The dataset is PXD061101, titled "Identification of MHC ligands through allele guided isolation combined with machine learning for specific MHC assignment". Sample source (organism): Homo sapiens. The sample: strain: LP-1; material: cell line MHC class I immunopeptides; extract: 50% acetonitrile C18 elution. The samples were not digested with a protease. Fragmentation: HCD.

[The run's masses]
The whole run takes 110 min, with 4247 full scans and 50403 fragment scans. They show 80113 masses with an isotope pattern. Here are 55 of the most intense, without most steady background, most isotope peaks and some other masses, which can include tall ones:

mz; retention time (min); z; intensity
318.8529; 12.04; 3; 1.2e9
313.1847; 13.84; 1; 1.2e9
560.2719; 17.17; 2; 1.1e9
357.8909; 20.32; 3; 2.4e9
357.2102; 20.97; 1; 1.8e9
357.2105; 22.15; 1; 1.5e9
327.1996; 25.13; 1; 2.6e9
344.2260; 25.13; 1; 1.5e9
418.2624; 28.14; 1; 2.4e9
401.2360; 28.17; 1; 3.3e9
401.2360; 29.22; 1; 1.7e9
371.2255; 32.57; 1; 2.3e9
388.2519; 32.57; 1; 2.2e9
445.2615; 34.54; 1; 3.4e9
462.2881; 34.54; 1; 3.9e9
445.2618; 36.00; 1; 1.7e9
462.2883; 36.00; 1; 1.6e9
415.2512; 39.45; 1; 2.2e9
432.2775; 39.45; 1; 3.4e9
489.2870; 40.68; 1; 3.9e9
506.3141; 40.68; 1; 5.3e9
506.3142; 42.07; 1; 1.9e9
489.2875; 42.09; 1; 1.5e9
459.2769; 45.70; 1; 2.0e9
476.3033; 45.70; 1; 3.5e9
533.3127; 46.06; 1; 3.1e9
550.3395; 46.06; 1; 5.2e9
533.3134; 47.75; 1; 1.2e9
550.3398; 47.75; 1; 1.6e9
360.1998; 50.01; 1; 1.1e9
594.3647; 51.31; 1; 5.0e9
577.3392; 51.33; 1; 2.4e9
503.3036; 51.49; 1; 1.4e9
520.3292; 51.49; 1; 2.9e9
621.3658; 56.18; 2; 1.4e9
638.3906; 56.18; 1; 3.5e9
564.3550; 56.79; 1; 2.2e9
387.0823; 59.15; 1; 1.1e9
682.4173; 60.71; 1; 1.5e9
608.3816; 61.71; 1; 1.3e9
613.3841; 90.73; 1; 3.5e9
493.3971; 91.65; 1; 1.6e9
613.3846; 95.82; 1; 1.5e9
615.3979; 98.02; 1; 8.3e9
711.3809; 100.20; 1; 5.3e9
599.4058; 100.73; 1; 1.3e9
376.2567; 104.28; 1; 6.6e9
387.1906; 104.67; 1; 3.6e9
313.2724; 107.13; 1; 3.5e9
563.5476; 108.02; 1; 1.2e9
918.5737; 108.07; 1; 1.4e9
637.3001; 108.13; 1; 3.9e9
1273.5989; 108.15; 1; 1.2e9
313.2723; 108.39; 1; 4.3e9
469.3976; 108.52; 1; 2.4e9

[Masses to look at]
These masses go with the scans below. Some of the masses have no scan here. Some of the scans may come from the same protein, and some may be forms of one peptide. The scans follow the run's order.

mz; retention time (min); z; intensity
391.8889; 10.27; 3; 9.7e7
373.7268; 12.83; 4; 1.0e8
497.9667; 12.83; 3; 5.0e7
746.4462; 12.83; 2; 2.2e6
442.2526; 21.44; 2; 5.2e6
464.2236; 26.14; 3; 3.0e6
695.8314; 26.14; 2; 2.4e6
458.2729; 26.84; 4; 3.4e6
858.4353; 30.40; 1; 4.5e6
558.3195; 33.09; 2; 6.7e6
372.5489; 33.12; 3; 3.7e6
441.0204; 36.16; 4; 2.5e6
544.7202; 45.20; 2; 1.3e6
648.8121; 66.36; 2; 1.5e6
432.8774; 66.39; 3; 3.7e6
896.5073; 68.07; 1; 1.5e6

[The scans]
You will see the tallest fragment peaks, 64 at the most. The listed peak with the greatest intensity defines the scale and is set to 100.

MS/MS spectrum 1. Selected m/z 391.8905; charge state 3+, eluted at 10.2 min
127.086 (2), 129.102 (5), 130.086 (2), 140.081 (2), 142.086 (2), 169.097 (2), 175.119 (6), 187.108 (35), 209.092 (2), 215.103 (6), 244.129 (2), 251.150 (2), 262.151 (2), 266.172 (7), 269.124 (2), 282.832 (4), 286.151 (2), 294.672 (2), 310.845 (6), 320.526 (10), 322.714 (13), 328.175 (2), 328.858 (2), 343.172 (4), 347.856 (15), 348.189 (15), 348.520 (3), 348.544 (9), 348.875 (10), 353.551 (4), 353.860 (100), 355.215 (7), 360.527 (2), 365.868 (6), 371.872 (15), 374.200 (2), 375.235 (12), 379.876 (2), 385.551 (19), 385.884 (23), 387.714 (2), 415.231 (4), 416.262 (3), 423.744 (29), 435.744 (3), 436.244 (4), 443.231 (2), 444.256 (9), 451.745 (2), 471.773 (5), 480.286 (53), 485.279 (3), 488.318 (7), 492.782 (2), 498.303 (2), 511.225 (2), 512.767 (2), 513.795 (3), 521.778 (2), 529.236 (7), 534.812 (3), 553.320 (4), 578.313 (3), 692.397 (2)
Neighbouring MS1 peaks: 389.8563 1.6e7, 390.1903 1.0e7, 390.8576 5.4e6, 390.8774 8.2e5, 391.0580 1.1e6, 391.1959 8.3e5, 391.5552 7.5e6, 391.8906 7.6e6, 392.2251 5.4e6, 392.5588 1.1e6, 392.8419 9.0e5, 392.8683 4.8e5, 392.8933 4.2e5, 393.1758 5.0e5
Rank 1: DVLHRHLQR (firm)
Peak labels:
127.086 2 ?
129.102 5 ?
130.086 2 ?
140.081 2 ?
142.086 2 ?
169.097 2 ?
175.119 6 y1
187.108 35 a2
209.092 2 ?
215.103 6 b2
244.129 2 ?
251.150 2 ?
262.151 2 ?
266.172 7 ?
269.124 2 ?
282.832 4 y6+++
286.151 2 y2-NH3
294.672 2 ?
310.845 6 ?
320.526 10 y7+++
322.714 13 ?
328.175 2 ?
328.858 2 ?
343.172 4 ?
347.856 15 ?
348.189 15 ?
348.520 3 ?
348.544 9 ?
348.875 10 ?
353.551 4 y8+++
353.860 100 ?
355.215 7 y5++
360.527 2 ?
365.868 6 ?
371.872 15 ?
374.200 2 ?
375.235 12 ?
379.876 2 ?
385.551 19 ?
385.884 23 parent-H2O+++
387.714 2 ?
415.231 4 y6-NH3++
416.262 3 y3
423.744 29 y6++
435.744 3 ?
436.244 4 b7++
443.231 2 ?
444.256 9 ?
451.745 2 ?
471.773 5 y7-NH3++
480.286 53 y7++
485.279 3 ?
488.318 7 ?
492.782 2 ?
498.303 2 ?
511.225 2 ?
512.767 2 ?
513.795 3 ?
521.778 2 ?
529.236 7 ?
534.812 3 ?
553.320 4 y4
578.313 3 ?
692.397 2 y5-NH3

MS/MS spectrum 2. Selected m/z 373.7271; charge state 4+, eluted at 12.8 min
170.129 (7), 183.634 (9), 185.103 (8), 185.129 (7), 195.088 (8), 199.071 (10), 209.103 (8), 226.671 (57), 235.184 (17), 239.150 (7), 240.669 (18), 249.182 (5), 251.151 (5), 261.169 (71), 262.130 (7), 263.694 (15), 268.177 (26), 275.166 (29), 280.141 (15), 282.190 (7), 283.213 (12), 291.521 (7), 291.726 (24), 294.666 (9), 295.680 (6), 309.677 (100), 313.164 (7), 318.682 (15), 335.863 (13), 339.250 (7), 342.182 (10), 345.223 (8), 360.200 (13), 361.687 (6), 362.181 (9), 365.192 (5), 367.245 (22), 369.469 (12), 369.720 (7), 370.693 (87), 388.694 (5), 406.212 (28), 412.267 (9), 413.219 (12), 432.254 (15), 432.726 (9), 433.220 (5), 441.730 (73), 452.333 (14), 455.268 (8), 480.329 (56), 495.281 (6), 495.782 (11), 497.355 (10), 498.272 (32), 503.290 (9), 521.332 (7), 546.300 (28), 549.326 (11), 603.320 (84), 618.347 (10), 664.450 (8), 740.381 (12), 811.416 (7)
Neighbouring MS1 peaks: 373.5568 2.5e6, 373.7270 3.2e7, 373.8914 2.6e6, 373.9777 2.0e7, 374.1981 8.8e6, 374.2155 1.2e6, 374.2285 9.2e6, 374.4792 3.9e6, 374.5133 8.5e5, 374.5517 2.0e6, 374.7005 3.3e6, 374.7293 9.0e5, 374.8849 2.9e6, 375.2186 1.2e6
Rank 1: KRVLIAAHGNSLRG (firm)
Peak labels:
170.129 7 ?
183.634 9 b3-H2O++
185.103 8 ?
185.129 7 int IA
195.088 8 int HG
199.071 10 ?
209.103 8 int AH
226.671 57 ?
235.184 17 ?
239.150 7 ?
240.669 18 b4-NH3++
249.182 5 b4++
251.151 5 ?
261.169 71 ?
262.130 7 ?
263.694 15 ?
268.177 26 b2-NH3
275.166 29 ?
280.141 15 int AAH
282.190 7 ?
283.213 12 ?
291.521 7 ?
291.726 24 ?
294.666 9 ?
295.680 6 ?
309.677 100 ?
313.164 7 ?
318.682 15 ?
335.863 13 ?
339.250 7 ?
342.182 10 ?
345.223 8 y3
360.200 13 ?
361.687 6 y7-H2O++
362.181 9 y7-NH3++
365.192 5 ?
367.245 22 b3-NH3
369.469 12 parent-NH3++++
369.720 7 parent-NH3++++ isotope
370.693 87 y7++
388.694 5 ?
406.212 28 y8++
412.267 9 ?
413.219 12 ?
432.254 15 y4
432.726 9 y9-H2O++
433.220 5 y9-NH3++
441.730 73 y9++
452.333 14 ?
455.268 8 y13+++
480.329 56 b4-NH3
495.281 6 ?
495.782 11 ?
497.355 10 b4
498.272 32 y10++
503.290 9 ?
521.332 7 ?
546.300 28 y5
549.326 11 ?
603.320 84 y6
618.347 10 ?
664.450 8 b6-NH3
740.381 12 y7
811.416 7 y8

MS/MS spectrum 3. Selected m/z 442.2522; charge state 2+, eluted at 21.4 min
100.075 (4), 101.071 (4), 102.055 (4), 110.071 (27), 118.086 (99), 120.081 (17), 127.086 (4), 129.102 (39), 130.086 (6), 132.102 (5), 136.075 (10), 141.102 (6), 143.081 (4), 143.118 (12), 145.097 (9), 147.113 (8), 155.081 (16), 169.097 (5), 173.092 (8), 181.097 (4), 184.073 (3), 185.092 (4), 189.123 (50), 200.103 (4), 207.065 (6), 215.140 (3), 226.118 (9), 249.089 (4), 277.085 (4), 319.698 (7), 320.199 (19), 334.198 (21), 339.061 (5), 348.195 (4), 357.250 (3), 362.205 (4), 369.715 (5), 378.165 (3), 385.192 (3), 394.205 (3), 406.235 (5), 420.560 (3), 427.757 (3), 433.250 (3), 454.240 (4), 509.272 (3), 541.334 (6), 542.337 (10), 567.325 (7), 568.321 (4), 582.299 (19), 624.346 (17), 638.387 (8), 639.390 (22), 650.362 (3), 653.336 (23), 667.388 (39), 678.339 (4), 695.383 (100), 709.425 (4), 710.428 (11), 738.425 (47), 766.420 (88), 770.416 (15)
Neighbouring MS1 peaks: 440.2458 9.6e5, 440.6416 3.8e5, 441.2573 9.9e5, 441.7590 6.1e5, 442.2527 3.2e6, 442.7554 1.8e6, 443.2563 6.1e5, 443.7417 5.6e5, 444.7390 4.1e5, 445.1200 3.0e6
Rank 1: LPRAEGAAV (firm)
Peak labels:
100.075 4 y1-H2O
101.071 4 ?
102.055 4 imm E
110.071 27 ?
118.086 99 y1
120.081 17 ?
127.086 4 ?
129.102 39 ?
130.086 6 ?
132.102 5 ?
136.075 10 ?
141.102 6 ?
143.081 4 int AA
143.118 12 ?
145.097 9 ?
147.113 8 ?
155.081 16 ?
169.097 5 ?
173.092 8 ?
181.097 4 ?
184.073 3 ?
185.092 4 ?
189.123 50 y2
200.103 4 int GAA
207.065 6 ?
215.140 3 ?
226.118 9 ?
249.089 4 ?
277.085 4 ?
319.698 7 ?
320.199 19 ?
334.198 21 ?
339.061 5 ?
348.195 4 b7++
357.250 3 ?
362.205 4 ?
369.715 5 ?
378.165 3 ?
385.192 3 ?
394.205 3 ?
406.235 5 ?
420.560 3 ?
427.757 3 ?
433.250 3 parent-H2O++
454.240 4 int PRAE
509.272 3 ?
541.334 6 ?
542.337 10 ?
567.325 7 b5
568.321 4 ?
582.299 19 int PRAEGA
624.346 17 b6
638.387 8 ?
639.390 22 ?
650.362 3 ?
653.336 23 ?
667.388 39 a7
678.339 4 ?
695.383 100 b7
709.425 4 ?
710.428 11 ?
738.425 47 a8
766.420 88 b8
770.416 15 y8

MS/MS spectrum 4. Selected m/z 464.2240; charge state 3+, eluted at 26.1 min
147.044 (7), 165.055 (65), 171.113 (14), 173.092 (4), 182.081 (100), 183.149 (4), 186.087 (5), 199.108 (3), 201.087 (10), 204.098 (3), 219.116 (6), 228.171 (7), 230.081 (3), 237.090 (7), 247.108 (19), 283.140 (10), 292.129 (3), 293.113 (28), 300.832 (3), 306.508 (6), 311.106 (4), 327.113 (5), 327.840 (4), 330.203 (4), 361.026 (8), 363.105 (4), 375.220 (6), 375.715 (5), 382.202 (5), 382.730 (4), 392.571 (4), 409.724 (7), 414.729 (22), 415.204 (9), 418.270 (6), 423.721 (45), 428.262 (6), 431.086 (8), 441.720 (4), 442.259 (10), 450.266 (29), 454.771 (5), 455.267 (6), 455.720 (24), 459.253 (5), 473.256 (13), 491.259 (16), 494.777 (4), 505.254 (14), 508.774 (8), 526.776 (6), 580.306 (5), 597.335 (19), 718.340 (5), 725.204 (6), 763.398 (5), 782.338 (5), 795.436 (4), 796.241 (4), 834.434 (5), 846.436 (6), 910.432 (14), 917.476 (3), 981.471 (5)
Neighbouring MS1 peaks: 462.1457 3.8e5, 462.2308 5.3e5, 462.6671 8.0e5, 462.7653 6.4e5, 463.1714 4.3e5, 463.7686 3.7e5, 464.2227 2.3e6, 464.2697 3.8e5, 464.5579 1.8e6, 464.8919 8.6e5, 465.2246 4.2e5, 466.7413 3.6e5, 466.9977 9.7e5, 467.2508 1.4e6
Rank 1: KVKDEYM[+15.9949]VAEY (firm)
Peak labels:
147.044 7 ?
165.055 65 ?
171.113 14 ?
173.092 4 ?
182.081 100 y1
183.149 4 ?
186.087 5 ?
199.108 3 ?
201.087 10 ?
204.098 3 ?
219.116 6 ?
228.171 7 b2
230.081 3 ?
237.090 7 ?
247.108 19 ?
283.140 10 ?
292.129 3 ?
293.113 28 y2-H2O
300.832 3 ?
306.508 6 ?
311.106 4 ?
327.113 5 ?
327.840 4 ?
330.203 4 ?
361.026 8 ?
363.105 4 ?
375.220 6 ?
375.715 5 ?
382.202 5 b6++
382.730 4 ?
392.571 4 ?
409.724 7 ?
414.729 22 ?
415.204 9 ?
418.270 6 ?
423.721 45 ?
428.262 6 ?
431.086 8 ?
441.720 4 ?
442.259 10 ?
450.266 29 ?
454.771 5 ?
455.267 6 ?
455.720 24 b7++
459.253 5 ?
473.256 13 ?
491.259 16 ?
494.777 4 ?
505.254 14 b8++
508.774 8 ?
526.776 6 ?
580.306 5 ?
597.335 19 ?
718.340 5 ?
725.204 6 ?
763.398 5 b6
782.338 5 ?
795.436 4 ?
796.241 4 ?
834.434 5 ?
846.436 6 b7-CH4SO
910.432 14 b7
917.476 3 ?
981.471 5 ?

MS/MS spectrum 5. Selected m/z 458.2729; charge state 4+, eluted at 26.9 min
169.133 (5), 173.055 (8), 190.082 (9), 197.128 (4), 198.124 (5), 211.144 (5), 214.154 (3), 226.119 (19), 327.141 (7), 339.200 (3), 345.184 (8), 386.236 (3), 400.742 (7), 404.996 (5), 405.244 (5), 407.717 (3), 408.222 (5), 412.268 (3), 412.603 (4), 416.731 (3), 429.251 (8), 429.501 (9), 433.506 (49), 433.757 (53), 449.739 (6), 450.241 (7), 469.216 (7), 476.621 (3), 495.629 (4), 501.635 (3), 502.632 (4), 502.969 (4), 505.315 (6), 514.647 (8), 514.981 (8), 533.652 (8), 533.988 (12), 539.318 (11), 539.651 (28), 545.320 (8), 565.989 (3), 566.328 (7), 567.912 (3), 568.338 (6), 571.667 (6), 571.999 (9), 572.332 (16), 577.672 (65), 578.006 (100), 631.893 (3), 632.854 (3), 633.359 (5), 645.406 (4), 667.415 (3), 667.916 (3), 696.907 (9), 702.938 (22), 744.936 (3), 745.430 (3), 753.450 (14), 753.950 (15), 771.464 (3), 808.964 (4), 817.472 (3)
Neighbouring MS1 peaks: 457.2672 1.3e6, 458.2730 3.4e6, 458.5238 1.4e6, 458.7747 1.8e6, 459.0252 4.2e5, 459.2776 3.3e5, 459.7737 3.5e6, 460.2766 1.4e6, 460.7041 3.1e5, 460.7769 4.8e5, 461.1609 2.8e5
Rank 1: VPQIKEGKRVLIAAHGN (firm)
Peak labels:
169.133 5 a2
173.055 8 y2-NH3
190.082 9 y2
197.128 4 b2
198.124 5 ?
211.144 5 ?
214.154 3 ?
226.119 19 ?
327.141 7 y3
339.200 3 b6-H2O++
345.184 8 ?
386.236 3 ?
400.742 7 ?
404.996 5 ?
405.244 5 ?
407.717 3 ?
408.222 5 ?
412.268 3 ?
412.603 4 ?
416.731 3 ?
429.251 8 ?
429.501 9 ?
433.506 49 y16++++
433.757 53 y16++++ isotope
449.739 6 ?
450.241 7 ?
469.216 7 y5
476.621 3 ?
495.629 4 ?
501.635 3 ?
502.632 4 y14+++
502.969 4 y14+++ isotope
505.315 6 ?
514.647 8 ?
514.981 8 ?
533.652 8 ?
533.988 12 ?
539.318 11 ?
539.651 28 ?
545.320 8 y15+++
565.989 3 ?
566.328 7 ?
567.912 3 ?
568.338 6 y11++
571.667 6 ?
571.999 9 ?
572.332 16 ?
577.672 65 y16+++
578.006 100 y16+++ isotope
631.893 3 ?
632.854 3 y12++
633.359 5 ?
645.406 4 ?
667.415 3 ?
667.916 3 ?
696.907 9 y13++
702.938 22 ?
744.936 3 y14-NH3++
745.430 3 ?
753.450 14 y14++
753.950 15 y14++ isotope
771.464 3 ?
808.964 4 y15-NH3++
817.472 3 y15++

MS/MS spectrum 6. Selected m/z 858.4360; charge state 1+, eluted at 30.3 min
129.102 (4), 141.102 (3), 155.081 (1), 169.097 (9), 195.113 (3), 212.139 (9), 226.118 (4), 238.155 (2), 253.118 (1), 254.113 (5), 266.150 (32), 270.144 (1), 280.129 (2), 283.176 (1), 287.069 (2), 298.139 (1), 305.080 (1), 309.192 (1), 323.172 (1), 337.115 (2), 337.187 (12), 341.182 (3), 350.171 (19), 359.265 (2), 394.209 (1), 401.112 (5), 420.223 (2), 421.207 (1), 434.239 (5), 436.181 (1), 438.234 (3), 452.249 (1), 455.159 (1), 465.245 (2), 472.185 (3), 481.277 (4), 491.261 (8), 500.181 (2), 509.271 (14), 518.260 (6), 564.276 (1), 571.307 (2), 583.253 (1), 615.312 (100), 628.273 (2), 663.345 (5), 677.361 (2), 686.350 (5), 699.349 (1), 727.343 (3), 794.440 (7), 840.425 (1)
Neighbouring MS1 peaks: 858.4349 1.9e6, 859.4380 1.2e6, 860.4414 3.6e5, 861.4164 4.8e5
Rank 1: ATAPPAPAY (firm)
Peak labels:
129.102 4 ?
141.102 3 int AP-CO
155.081 1 ?
169.097 9 int AP
195.113 3 int PP
212.139 9 ?
226.118 4 ?
238.155 2 ?
253.118 1 y2
254.113 5 ?
266.150 32 int APP
270.144 1 int TAP
280.129 2 ?
283.176 1 ?
287.069 2 ?
298.139 1 ?
305.080 1 ?
309.192 1 ?
323.172 1 b4-H2O
337.115 2 ?
337.187 12 int APPA
341.182 3 b4
350.171 19 y3
359.265 2 ?
394.209 1 ?
401.112 5 ?
420.223 2 b5-H2O
421.207 1 y4
434.239 5 int PPAPA
436.181 1 ?
438.234 3 b5
452.249 1 ?
455.159 1 ?
465.245 2 ?
472.185 3 ?
481.277 4 a6
491.261 8 b6-H2O
500.181 2 ?
509.271 14 b6
518.260 6 y5
564.276 1 ?
571.307 2 ?
583.253 1 ?
615.312 100 y6
628.273 2 ?
663.345 5 ?
677.361 2 b8
686.350 5 y7
699.349 1 ?
727.343 3 ?
794.440 7 ?
840.425 1 parent-H2O

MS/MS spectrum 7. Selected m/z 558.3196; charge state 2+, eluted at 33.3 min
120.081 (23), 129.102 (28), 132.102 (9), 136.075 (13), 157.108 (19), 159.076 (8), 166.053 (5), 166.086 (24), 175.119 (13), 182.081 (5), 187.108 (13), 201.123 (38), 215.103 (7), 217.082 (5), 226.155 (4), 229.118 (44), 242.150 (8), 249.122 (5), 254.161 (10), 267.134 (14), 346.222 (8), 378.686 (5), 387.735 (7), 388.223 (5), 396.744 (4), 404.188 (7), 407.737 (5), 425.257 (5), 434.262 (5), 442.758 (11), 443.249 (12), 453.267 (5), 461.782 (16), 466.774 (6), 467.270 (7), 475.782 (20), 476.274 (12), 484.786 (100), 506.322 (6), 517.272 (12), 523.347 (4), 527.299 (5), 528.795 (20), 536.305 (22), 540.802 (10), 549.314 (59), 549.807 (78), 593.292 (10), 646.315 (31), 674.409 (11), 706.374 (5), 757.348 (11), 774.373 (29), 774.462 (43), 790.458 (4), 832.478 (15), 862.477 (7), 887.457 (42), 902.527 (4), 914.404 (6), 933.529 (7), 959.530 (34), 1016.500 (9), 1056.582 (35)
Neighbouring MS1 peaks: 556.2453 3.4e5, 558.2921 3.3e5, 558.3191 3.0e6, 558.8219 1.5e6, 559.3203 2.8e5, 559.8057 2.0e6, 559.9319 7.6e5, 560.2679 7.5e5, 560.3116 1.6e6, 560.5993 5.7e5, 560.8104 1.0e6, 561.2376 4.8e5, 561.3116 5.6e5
Rank 1: RPRLPATGTF (firm)
Peak labels:
120.081 23 imm F
129.102 28 ?
132.102 9 ?
136.075 13 ?
157.108 19 ?
159.076 8 ?
166.053 5 ?
166.086 24 y1
175.119 13 ?
182.081 5 ?
187.108 13 ?
201.123 38 ?
215.103 7 ?
217.082 5 ?
226.155 4 ?
229.118 44 ?
242.150 8 ?
249.122 5 y2-H2O
254.161 10 b2
267.134 14 y2
346.222 8 b6++
378.686 5 ?
387.735 7 ?
388.223 5 ?
396.744 4 b7++
404.188 7 ?
407.737 5 ?
425.257 5 b8++
434.262 5 ?
442.758 11 ?
443.249 12 ?
453.267 5 ?
461.782 16 ?
466.774 6 b9-H2O++
467.270 7 b9-NH3++
475.782 20 b9++
476.274 12 ?
484.786 100 ?
506.322 6 b4-NH3
517.272 12 ?
523.347 4 b4
527.299 5 ?
528.795 20 ?
536.305 22 ?
540.802 10 ?
549.314 59 parent-H2O++
549.807 78 parent-NH3++
593.292 10 y6
646.315 31 ?
674.409 11 b6-NH3
706.374 5 y7
757.348 11 ?
774.373 29 ?
774.462 43 ?
790.458 4 ?
832.478 15 b8-NH3
862.477 7 y8
887.457 42 ?
902.527 4 ?
914.404 6 ?
933.529 7 b9-NH3
959.530 34 y9
1016.500 9 ?
1056.582 35 ?

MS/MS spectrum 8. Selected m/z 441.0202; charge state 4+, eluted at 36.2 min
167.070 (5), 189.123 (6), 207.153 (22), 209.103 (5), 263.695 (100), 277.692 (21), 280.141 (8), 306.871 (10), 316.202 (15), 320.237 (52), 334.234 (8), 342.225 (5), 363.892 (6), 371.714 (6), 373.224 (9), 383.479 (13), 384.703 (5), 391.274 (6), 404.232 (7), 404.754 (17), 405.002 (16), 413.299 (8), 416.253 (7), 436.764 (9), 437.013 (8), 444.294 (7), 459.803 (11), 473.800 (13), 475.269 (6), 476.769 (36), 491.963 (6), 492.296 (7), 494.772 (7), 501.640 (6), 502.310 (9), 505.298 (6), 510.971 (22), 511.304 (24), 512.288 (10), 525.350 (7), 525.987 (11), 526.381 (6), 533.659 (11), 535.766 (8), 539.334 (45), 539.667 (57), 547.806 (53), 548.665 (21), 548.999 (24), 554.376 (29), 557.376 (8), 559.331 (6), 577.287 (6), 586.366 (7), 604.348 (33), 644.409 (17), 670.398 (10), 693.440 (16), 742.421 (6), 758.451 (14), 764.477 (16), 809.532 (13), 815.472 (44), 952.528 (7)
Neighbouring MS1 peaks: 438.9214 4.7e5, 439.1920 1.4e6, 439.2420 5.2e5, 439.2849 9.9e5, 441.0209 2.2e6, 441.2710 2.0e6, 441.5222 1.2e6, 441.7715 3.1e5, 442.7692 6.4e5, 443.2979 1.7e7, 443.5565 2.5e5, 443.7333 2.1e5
Rank 1: GKRVLIAAHGNSLRGIV (firm)
Peak labels:
167.070 5 ?
189.123 6 ?
207.153 22 ?
209.103 5 int AH
263.695 100 ?
277.692 21 b5++
280.141 8 int AAH
306.871 10 ?
316.202 15 b9+++
320.237 52 ?
334.234 8 b6++
342.225 5 b3
363.892 6 ?
371.714 6 ?
373.224 9 b11+++
383.479 13 ?
384.703 5 ?
391.274 6 ?
404.232 7 ?
404.754 17 ?
405.002 16 ?
413.299 8 ?
416.253 7 ?
436.764 9 parent-NH3++++
437.013 8 parent-NH3++++ isotope
444.294 7 y4
459.803 11 ?
473.800 13 b9++
475.269 6 ?
476.769 36 y9++
491.963 6 b14+++
492.296 7 b14+++ isotope
494.772 7 ?
501.640 6 ?
502.310 9 b10++
505.298 6 ?
510.971 22 b15+++
511.304 24 b15+++ isotope
512.288 10 y10++
525.350 7 ?
525.987 11 y15+++
526.381 6 a5
533.659 11 ?
535.766 8 ?
539.334 45 ?
539.667 57 ?
547.806 53 y11++
548.665 21 b16+++
548.999 24 b16+++ isotope
554.376 29 b5
557.376 8 y5
559.331 6 b11++
577.287 6 ?
586.366 7 ?
604.348 33 y12++
644.409 17 y6
670.398 10 ?
693.440 16 ?
742.421 6 ?
758.451 14 y7
764.477 16 ?
809.532 13 b8
815.472 44 y8
952.528 7 y9

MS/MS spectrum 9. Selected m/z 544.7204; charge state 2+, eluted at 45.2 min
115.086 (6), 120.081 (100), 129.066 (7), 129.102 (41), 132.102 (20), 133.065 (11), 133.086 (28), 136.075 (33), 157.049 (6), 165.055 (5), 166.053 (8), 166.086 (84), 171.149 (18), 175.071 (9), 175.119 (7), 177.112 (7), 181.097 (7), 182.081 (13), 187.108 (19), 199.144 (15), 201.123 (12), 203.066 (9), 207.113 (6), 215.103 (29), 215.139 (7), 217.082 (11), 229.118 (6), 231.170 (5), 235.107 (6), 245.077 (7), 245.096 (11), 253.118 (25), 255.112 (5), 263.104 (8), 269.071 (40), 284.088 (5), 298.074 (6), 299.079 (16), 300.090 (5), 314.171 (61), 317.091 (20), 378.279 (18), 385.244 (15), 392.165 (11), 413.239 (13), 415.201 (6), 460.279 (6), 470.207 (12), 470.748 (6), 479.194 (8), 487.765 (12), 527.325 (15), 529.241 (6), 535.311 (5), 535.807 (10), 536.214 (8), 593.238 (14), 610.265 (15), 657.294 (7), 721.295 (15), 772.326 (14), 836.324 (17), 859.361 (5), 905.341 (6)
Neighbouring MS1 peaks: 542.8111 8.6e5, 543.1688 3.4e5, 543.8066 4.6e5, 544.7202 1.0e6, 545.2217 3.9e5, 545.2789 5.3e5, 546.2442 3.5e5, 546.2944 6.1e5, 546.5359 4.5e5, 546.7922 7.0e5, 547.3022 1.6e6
Rank 1: M[+15.9949]PFSGGQDSF (firm)
Peak labels:
115.086 6 ?
120.081 100 imm F
129.066 7 ?
129.102 41 ?
132.102 20 ?
133.065 11 ?
133.086 28 ?
136.075 33 ?
157.049 6 ?
165.055 5 ?
166.053 8 ?
166.086 84 y1
171.149 18 ?
175.071 9 ?
175.119 7 ?
177.112 7 ?
181.097 7 b2-CH4SO
182.081 13 ?
187.108 19 ?
199.144 15 ?
201.123 12 ?
203.066 9 ?
207.113 6 ?
215.103 29 ?
215.139 7 ?
217.082 11 ?
229.118 6 ?
231.170 5 ?
235.107 6 y2-H2O
245.077 7 ?
245.096 11 b2
253.118 25 y2
255.112 5 ?
263.104 8 ?
269.071 40 ?
284.088 5 ?
298.074 6 ?
299.079 16 ?
300.090 5 ?
314.171 61 ?
317.091 20 ?
378.279 18 ?
385.244 15 ?
392.165 11 b3
413.239 13 ?
415.201 6 ?
460.279 6 ?
470.207 12 ?
470.748 6 ?
479.194 8 b4
487.765 12 ?
527.325 15 ?
529.241 6 b6-CH4SO
535.311 5 ?
535.807 10 ?
536.214 8 b5
593.238 14 b6
610.265 15 ?
657.294 7 b7-CH4SO
721.295 15 b7
772.326 14 b8-CH4SO
836.324 17 b8
859.361 5 b9-CH4SO
905.341 6 b9-H2O

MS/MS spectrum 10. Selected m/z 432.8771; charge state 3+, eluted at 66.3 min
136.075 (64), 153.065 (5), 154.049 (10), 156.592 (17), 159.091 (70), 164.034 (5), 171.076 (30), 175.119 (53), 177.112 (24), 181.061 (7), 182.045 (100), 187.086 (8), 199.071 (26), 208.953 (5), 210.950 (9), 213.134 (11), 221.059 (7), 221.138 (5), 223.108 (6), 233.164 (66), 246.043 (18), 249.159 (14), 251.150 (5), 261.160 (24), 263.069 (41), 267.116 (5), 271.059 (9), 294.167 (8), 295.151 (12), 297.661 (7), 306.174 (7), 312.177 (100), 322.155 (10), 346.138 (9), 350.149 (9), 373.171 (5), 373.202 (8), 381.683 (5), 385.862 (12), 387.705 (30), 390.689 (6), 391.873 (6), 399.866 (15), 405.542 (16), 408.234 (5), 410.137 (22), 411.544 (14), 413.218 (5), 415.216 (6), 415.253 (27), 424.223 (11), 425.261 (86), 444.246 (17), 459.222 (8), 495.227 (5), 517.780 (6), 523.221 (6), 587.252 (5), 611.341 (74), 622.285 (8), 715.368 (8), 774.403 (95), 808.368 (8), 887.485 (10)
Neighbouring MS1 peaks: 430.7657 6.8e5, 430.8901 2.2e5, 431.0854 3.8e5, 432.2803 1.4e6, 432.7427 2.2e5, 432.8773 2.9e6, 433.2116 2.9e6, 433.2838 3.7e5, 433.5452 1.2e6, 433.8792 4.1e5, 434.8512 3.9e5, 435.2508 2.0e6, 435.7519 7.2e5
Rank 1: DM[+15.9949]FIYWIHR (firm)
Peak labels:
136.075 64 imm Y
153.065 5 ?
154.049 10 ?
156.592 17 y2++
159.091 70 imm W
164.034 5 ?
171.076 30 ?
175.119 53 y1
177.112 24 ?
181.061 7 ?
182.045 100 ?
187.086 8 ?
199.071 26 b2-CH4SO
208.953 5 ?
210.950 9 ?
213.134 11 y3++
221.059 7 ?
221.138 5 ?
223.108 6 ?
233.164 66 int FI-CO
246.043 18 ?
249.159 14 ?
251.150 5 int IH
261.160 24 int FI
263.069 41 b2
267.116 5 ?
271.059 9 ?
294.167 8 y2-H2O
295.151 12 y2-NH3
297.661 7 y4-NH3++
306.174 7 y4++
312.177 100 y2
322.155 10 int YW-CO
346.138 9 b3-CH4SO
350.149 9 int YW
373.171 5 ?
373.202 8 ?
381.683 5 ?
385.862 12 ?
387.705 30 y5++
390.689 6 ?
391.873 6 ?
399.866 15 ?
405.542 16 ?
408.234 5 y3-NH3
410.137 22 b3
411.544 14 parent-CH4SO+++
413.218 5 ?
415.216 6 ?
415.253 27 ?
424.223 11 int FIY
425.261 86 y3
444.246 17 y6++
459.222 8 b4-CH4SO
495.227 5 a4
517.780 6 y7++
523.221 6 b4
587.252 5 ?
611.341 74 y4
622.285 8 b5-CH4SO
715.368 8 ?
774.403 95 y5
808.368 8 b6-CH4SO
887.485 10 y6

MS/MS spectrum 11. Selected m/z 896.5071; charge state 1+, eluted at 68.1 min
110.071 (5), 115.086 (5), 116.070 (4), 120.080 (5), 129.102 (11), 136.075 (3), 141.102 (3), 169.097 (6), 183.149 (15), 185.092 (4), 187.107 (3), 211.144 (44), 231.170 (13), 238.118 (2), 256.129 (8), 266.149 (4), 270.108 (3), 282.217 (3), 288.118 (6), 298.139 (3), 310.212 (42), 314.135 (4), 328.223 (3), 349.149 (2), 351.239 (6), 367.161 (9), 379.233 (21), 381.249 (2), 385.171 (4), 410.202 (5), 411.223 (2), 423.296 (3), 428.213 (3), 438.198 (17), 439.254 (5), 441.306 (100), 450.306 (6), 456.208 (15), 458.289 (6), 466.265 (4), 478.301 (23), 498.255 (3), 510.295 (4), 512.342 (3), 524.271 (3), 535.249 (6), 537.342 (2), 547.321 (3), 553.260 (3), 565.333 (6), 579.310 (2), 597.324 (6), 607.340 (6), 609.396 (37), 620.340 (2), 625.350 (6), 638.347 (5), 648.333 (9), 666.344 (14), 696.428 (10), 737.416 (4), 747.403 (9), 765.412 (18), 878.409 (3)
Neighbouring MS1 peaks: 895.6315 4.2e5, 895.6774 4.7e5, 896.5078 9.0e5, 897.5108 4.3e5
Rank 1: EASPAPLVL (firm)
Peak labels:
110.071 5 ?
115.086 5 ?
116.070 4 ?
120.080 5 ?
129.102 11 ?
136.075 3 ?
141.102 3 int PA-CO
169.097 6 int PA
183.149 15 int PL-CO
185.092 4 int SP
187.107 3 ?
211.144 44 int PL
231.170 13 y2
238.118 2 int ASP-H2O
256.129 8 int ASP
266.149 4 int PAP
270.108 3 ?
282.217 3 ?
288.118 6 b3
298.139 3 ?
310.212 42 int PLV
314.135 4 ?
328.223 3 ?
349.149 2 ?
351.239 6 ?
367.161 9 b4-H2O
379.233 21 int PAPL
381.249 2 int APLV
385.171 4 b4
410.202 5 ?
411.223 2 ?
423.296 3 y4-H2O
428.213 3 a5
438.198 17 b5-H2O
439.254 5 ?
441.306 100 y4
450.306 6 ?
456.208 15 b5
458.289 6 ?
466.265 4 ?
478.301 23 int PAPLV
498.255 3 ?
510.295 4 ?
512.342 3 y5
524.271 3 ?
535.249 6 b6-H2O
537.342 2 ?
547.321 3 ?
553.260 3 b6
565.333 6 ?
579.310 2 ?
597.324 6 ?
607.340 6 ?
609.396 37 y6
620.340 2 ?
625.350 6 ?
638.347 5 a7
648.333 9 b7-H2O
666.344 14 b7
696.428 10 y7
737.416 4 a8
747.403 9 b8-H2O
765.412 18 b8
878.409 3 ?

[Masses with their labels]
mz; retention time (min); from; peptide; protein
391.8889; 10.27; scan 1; DVLHRHLQR; CEP350
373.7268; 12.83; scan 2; KRVLIAAHGNSLRG; PGAM1 (or a close relative)
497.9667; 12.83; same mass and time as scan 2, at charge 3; KRVLIAAHGNSLRG; PGAM1 (or a close relative)
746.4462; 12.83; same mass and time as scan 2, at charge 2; KRVLIAAHGNSLRG; PGAM1 (or a close relative)
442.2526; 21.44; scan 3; LPRAEGAAV; PER1
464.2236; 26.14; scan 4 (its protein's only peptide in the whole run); KVKDEYM[+15.9949]VAEY; ZNF148 (rests on one peptide)
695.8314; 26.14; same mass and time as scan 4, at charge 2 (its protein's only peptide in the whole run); KVKDEYM[+15.9949]VAEY; ZNF148 (rests on one peptide)
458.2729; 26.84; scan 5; VPQIKEGKRVLIAAHGN; PGAM1 (or a close relative)
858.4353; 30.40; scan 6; ATAPPAPAY; CEP350
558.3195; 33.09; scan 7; RPRLPATGTF; PER1
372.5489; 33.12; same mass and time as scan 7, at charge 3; RPRLPATGTF; PER1
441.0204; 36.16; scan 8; GKRVLIAAHGNSLRGIV; PGAM1 (or a close relative)
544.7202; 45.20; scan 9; M[+15.9949]PFSGGQDSF; CEP350
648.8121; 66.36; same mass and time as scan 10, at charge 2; DM[+15.9949]FIYWIHR; SC5D
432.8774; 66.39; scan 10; DM[+15.9949]FIYWIHR; SC5D
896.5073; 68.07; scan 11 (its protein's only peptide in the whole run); EASPAPLVL; LRFN4 (rests on one peptide)

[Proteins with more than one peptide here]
- Scans 1, 6 and 9: 3 peptides of Centrosome-associated protein 350 (CEP350, Q5VT06). These scans cover residues 330-338, 478-486 and 1667-1676 of its 3117 residues.
- Scans 2, 5 and 8: 3 peptides of Phosphoglycerate mutase 1 (PGAM1, P18669). These scans cover residues 172-194 of its 254 residues. Each could also come from a close relative.
- Scans 3 and 7: 2 peptides of Period circadian protein homolog 1 (PER1, O15534). These scans cover residues 574-583 and 992-1000 of its 1290 residues.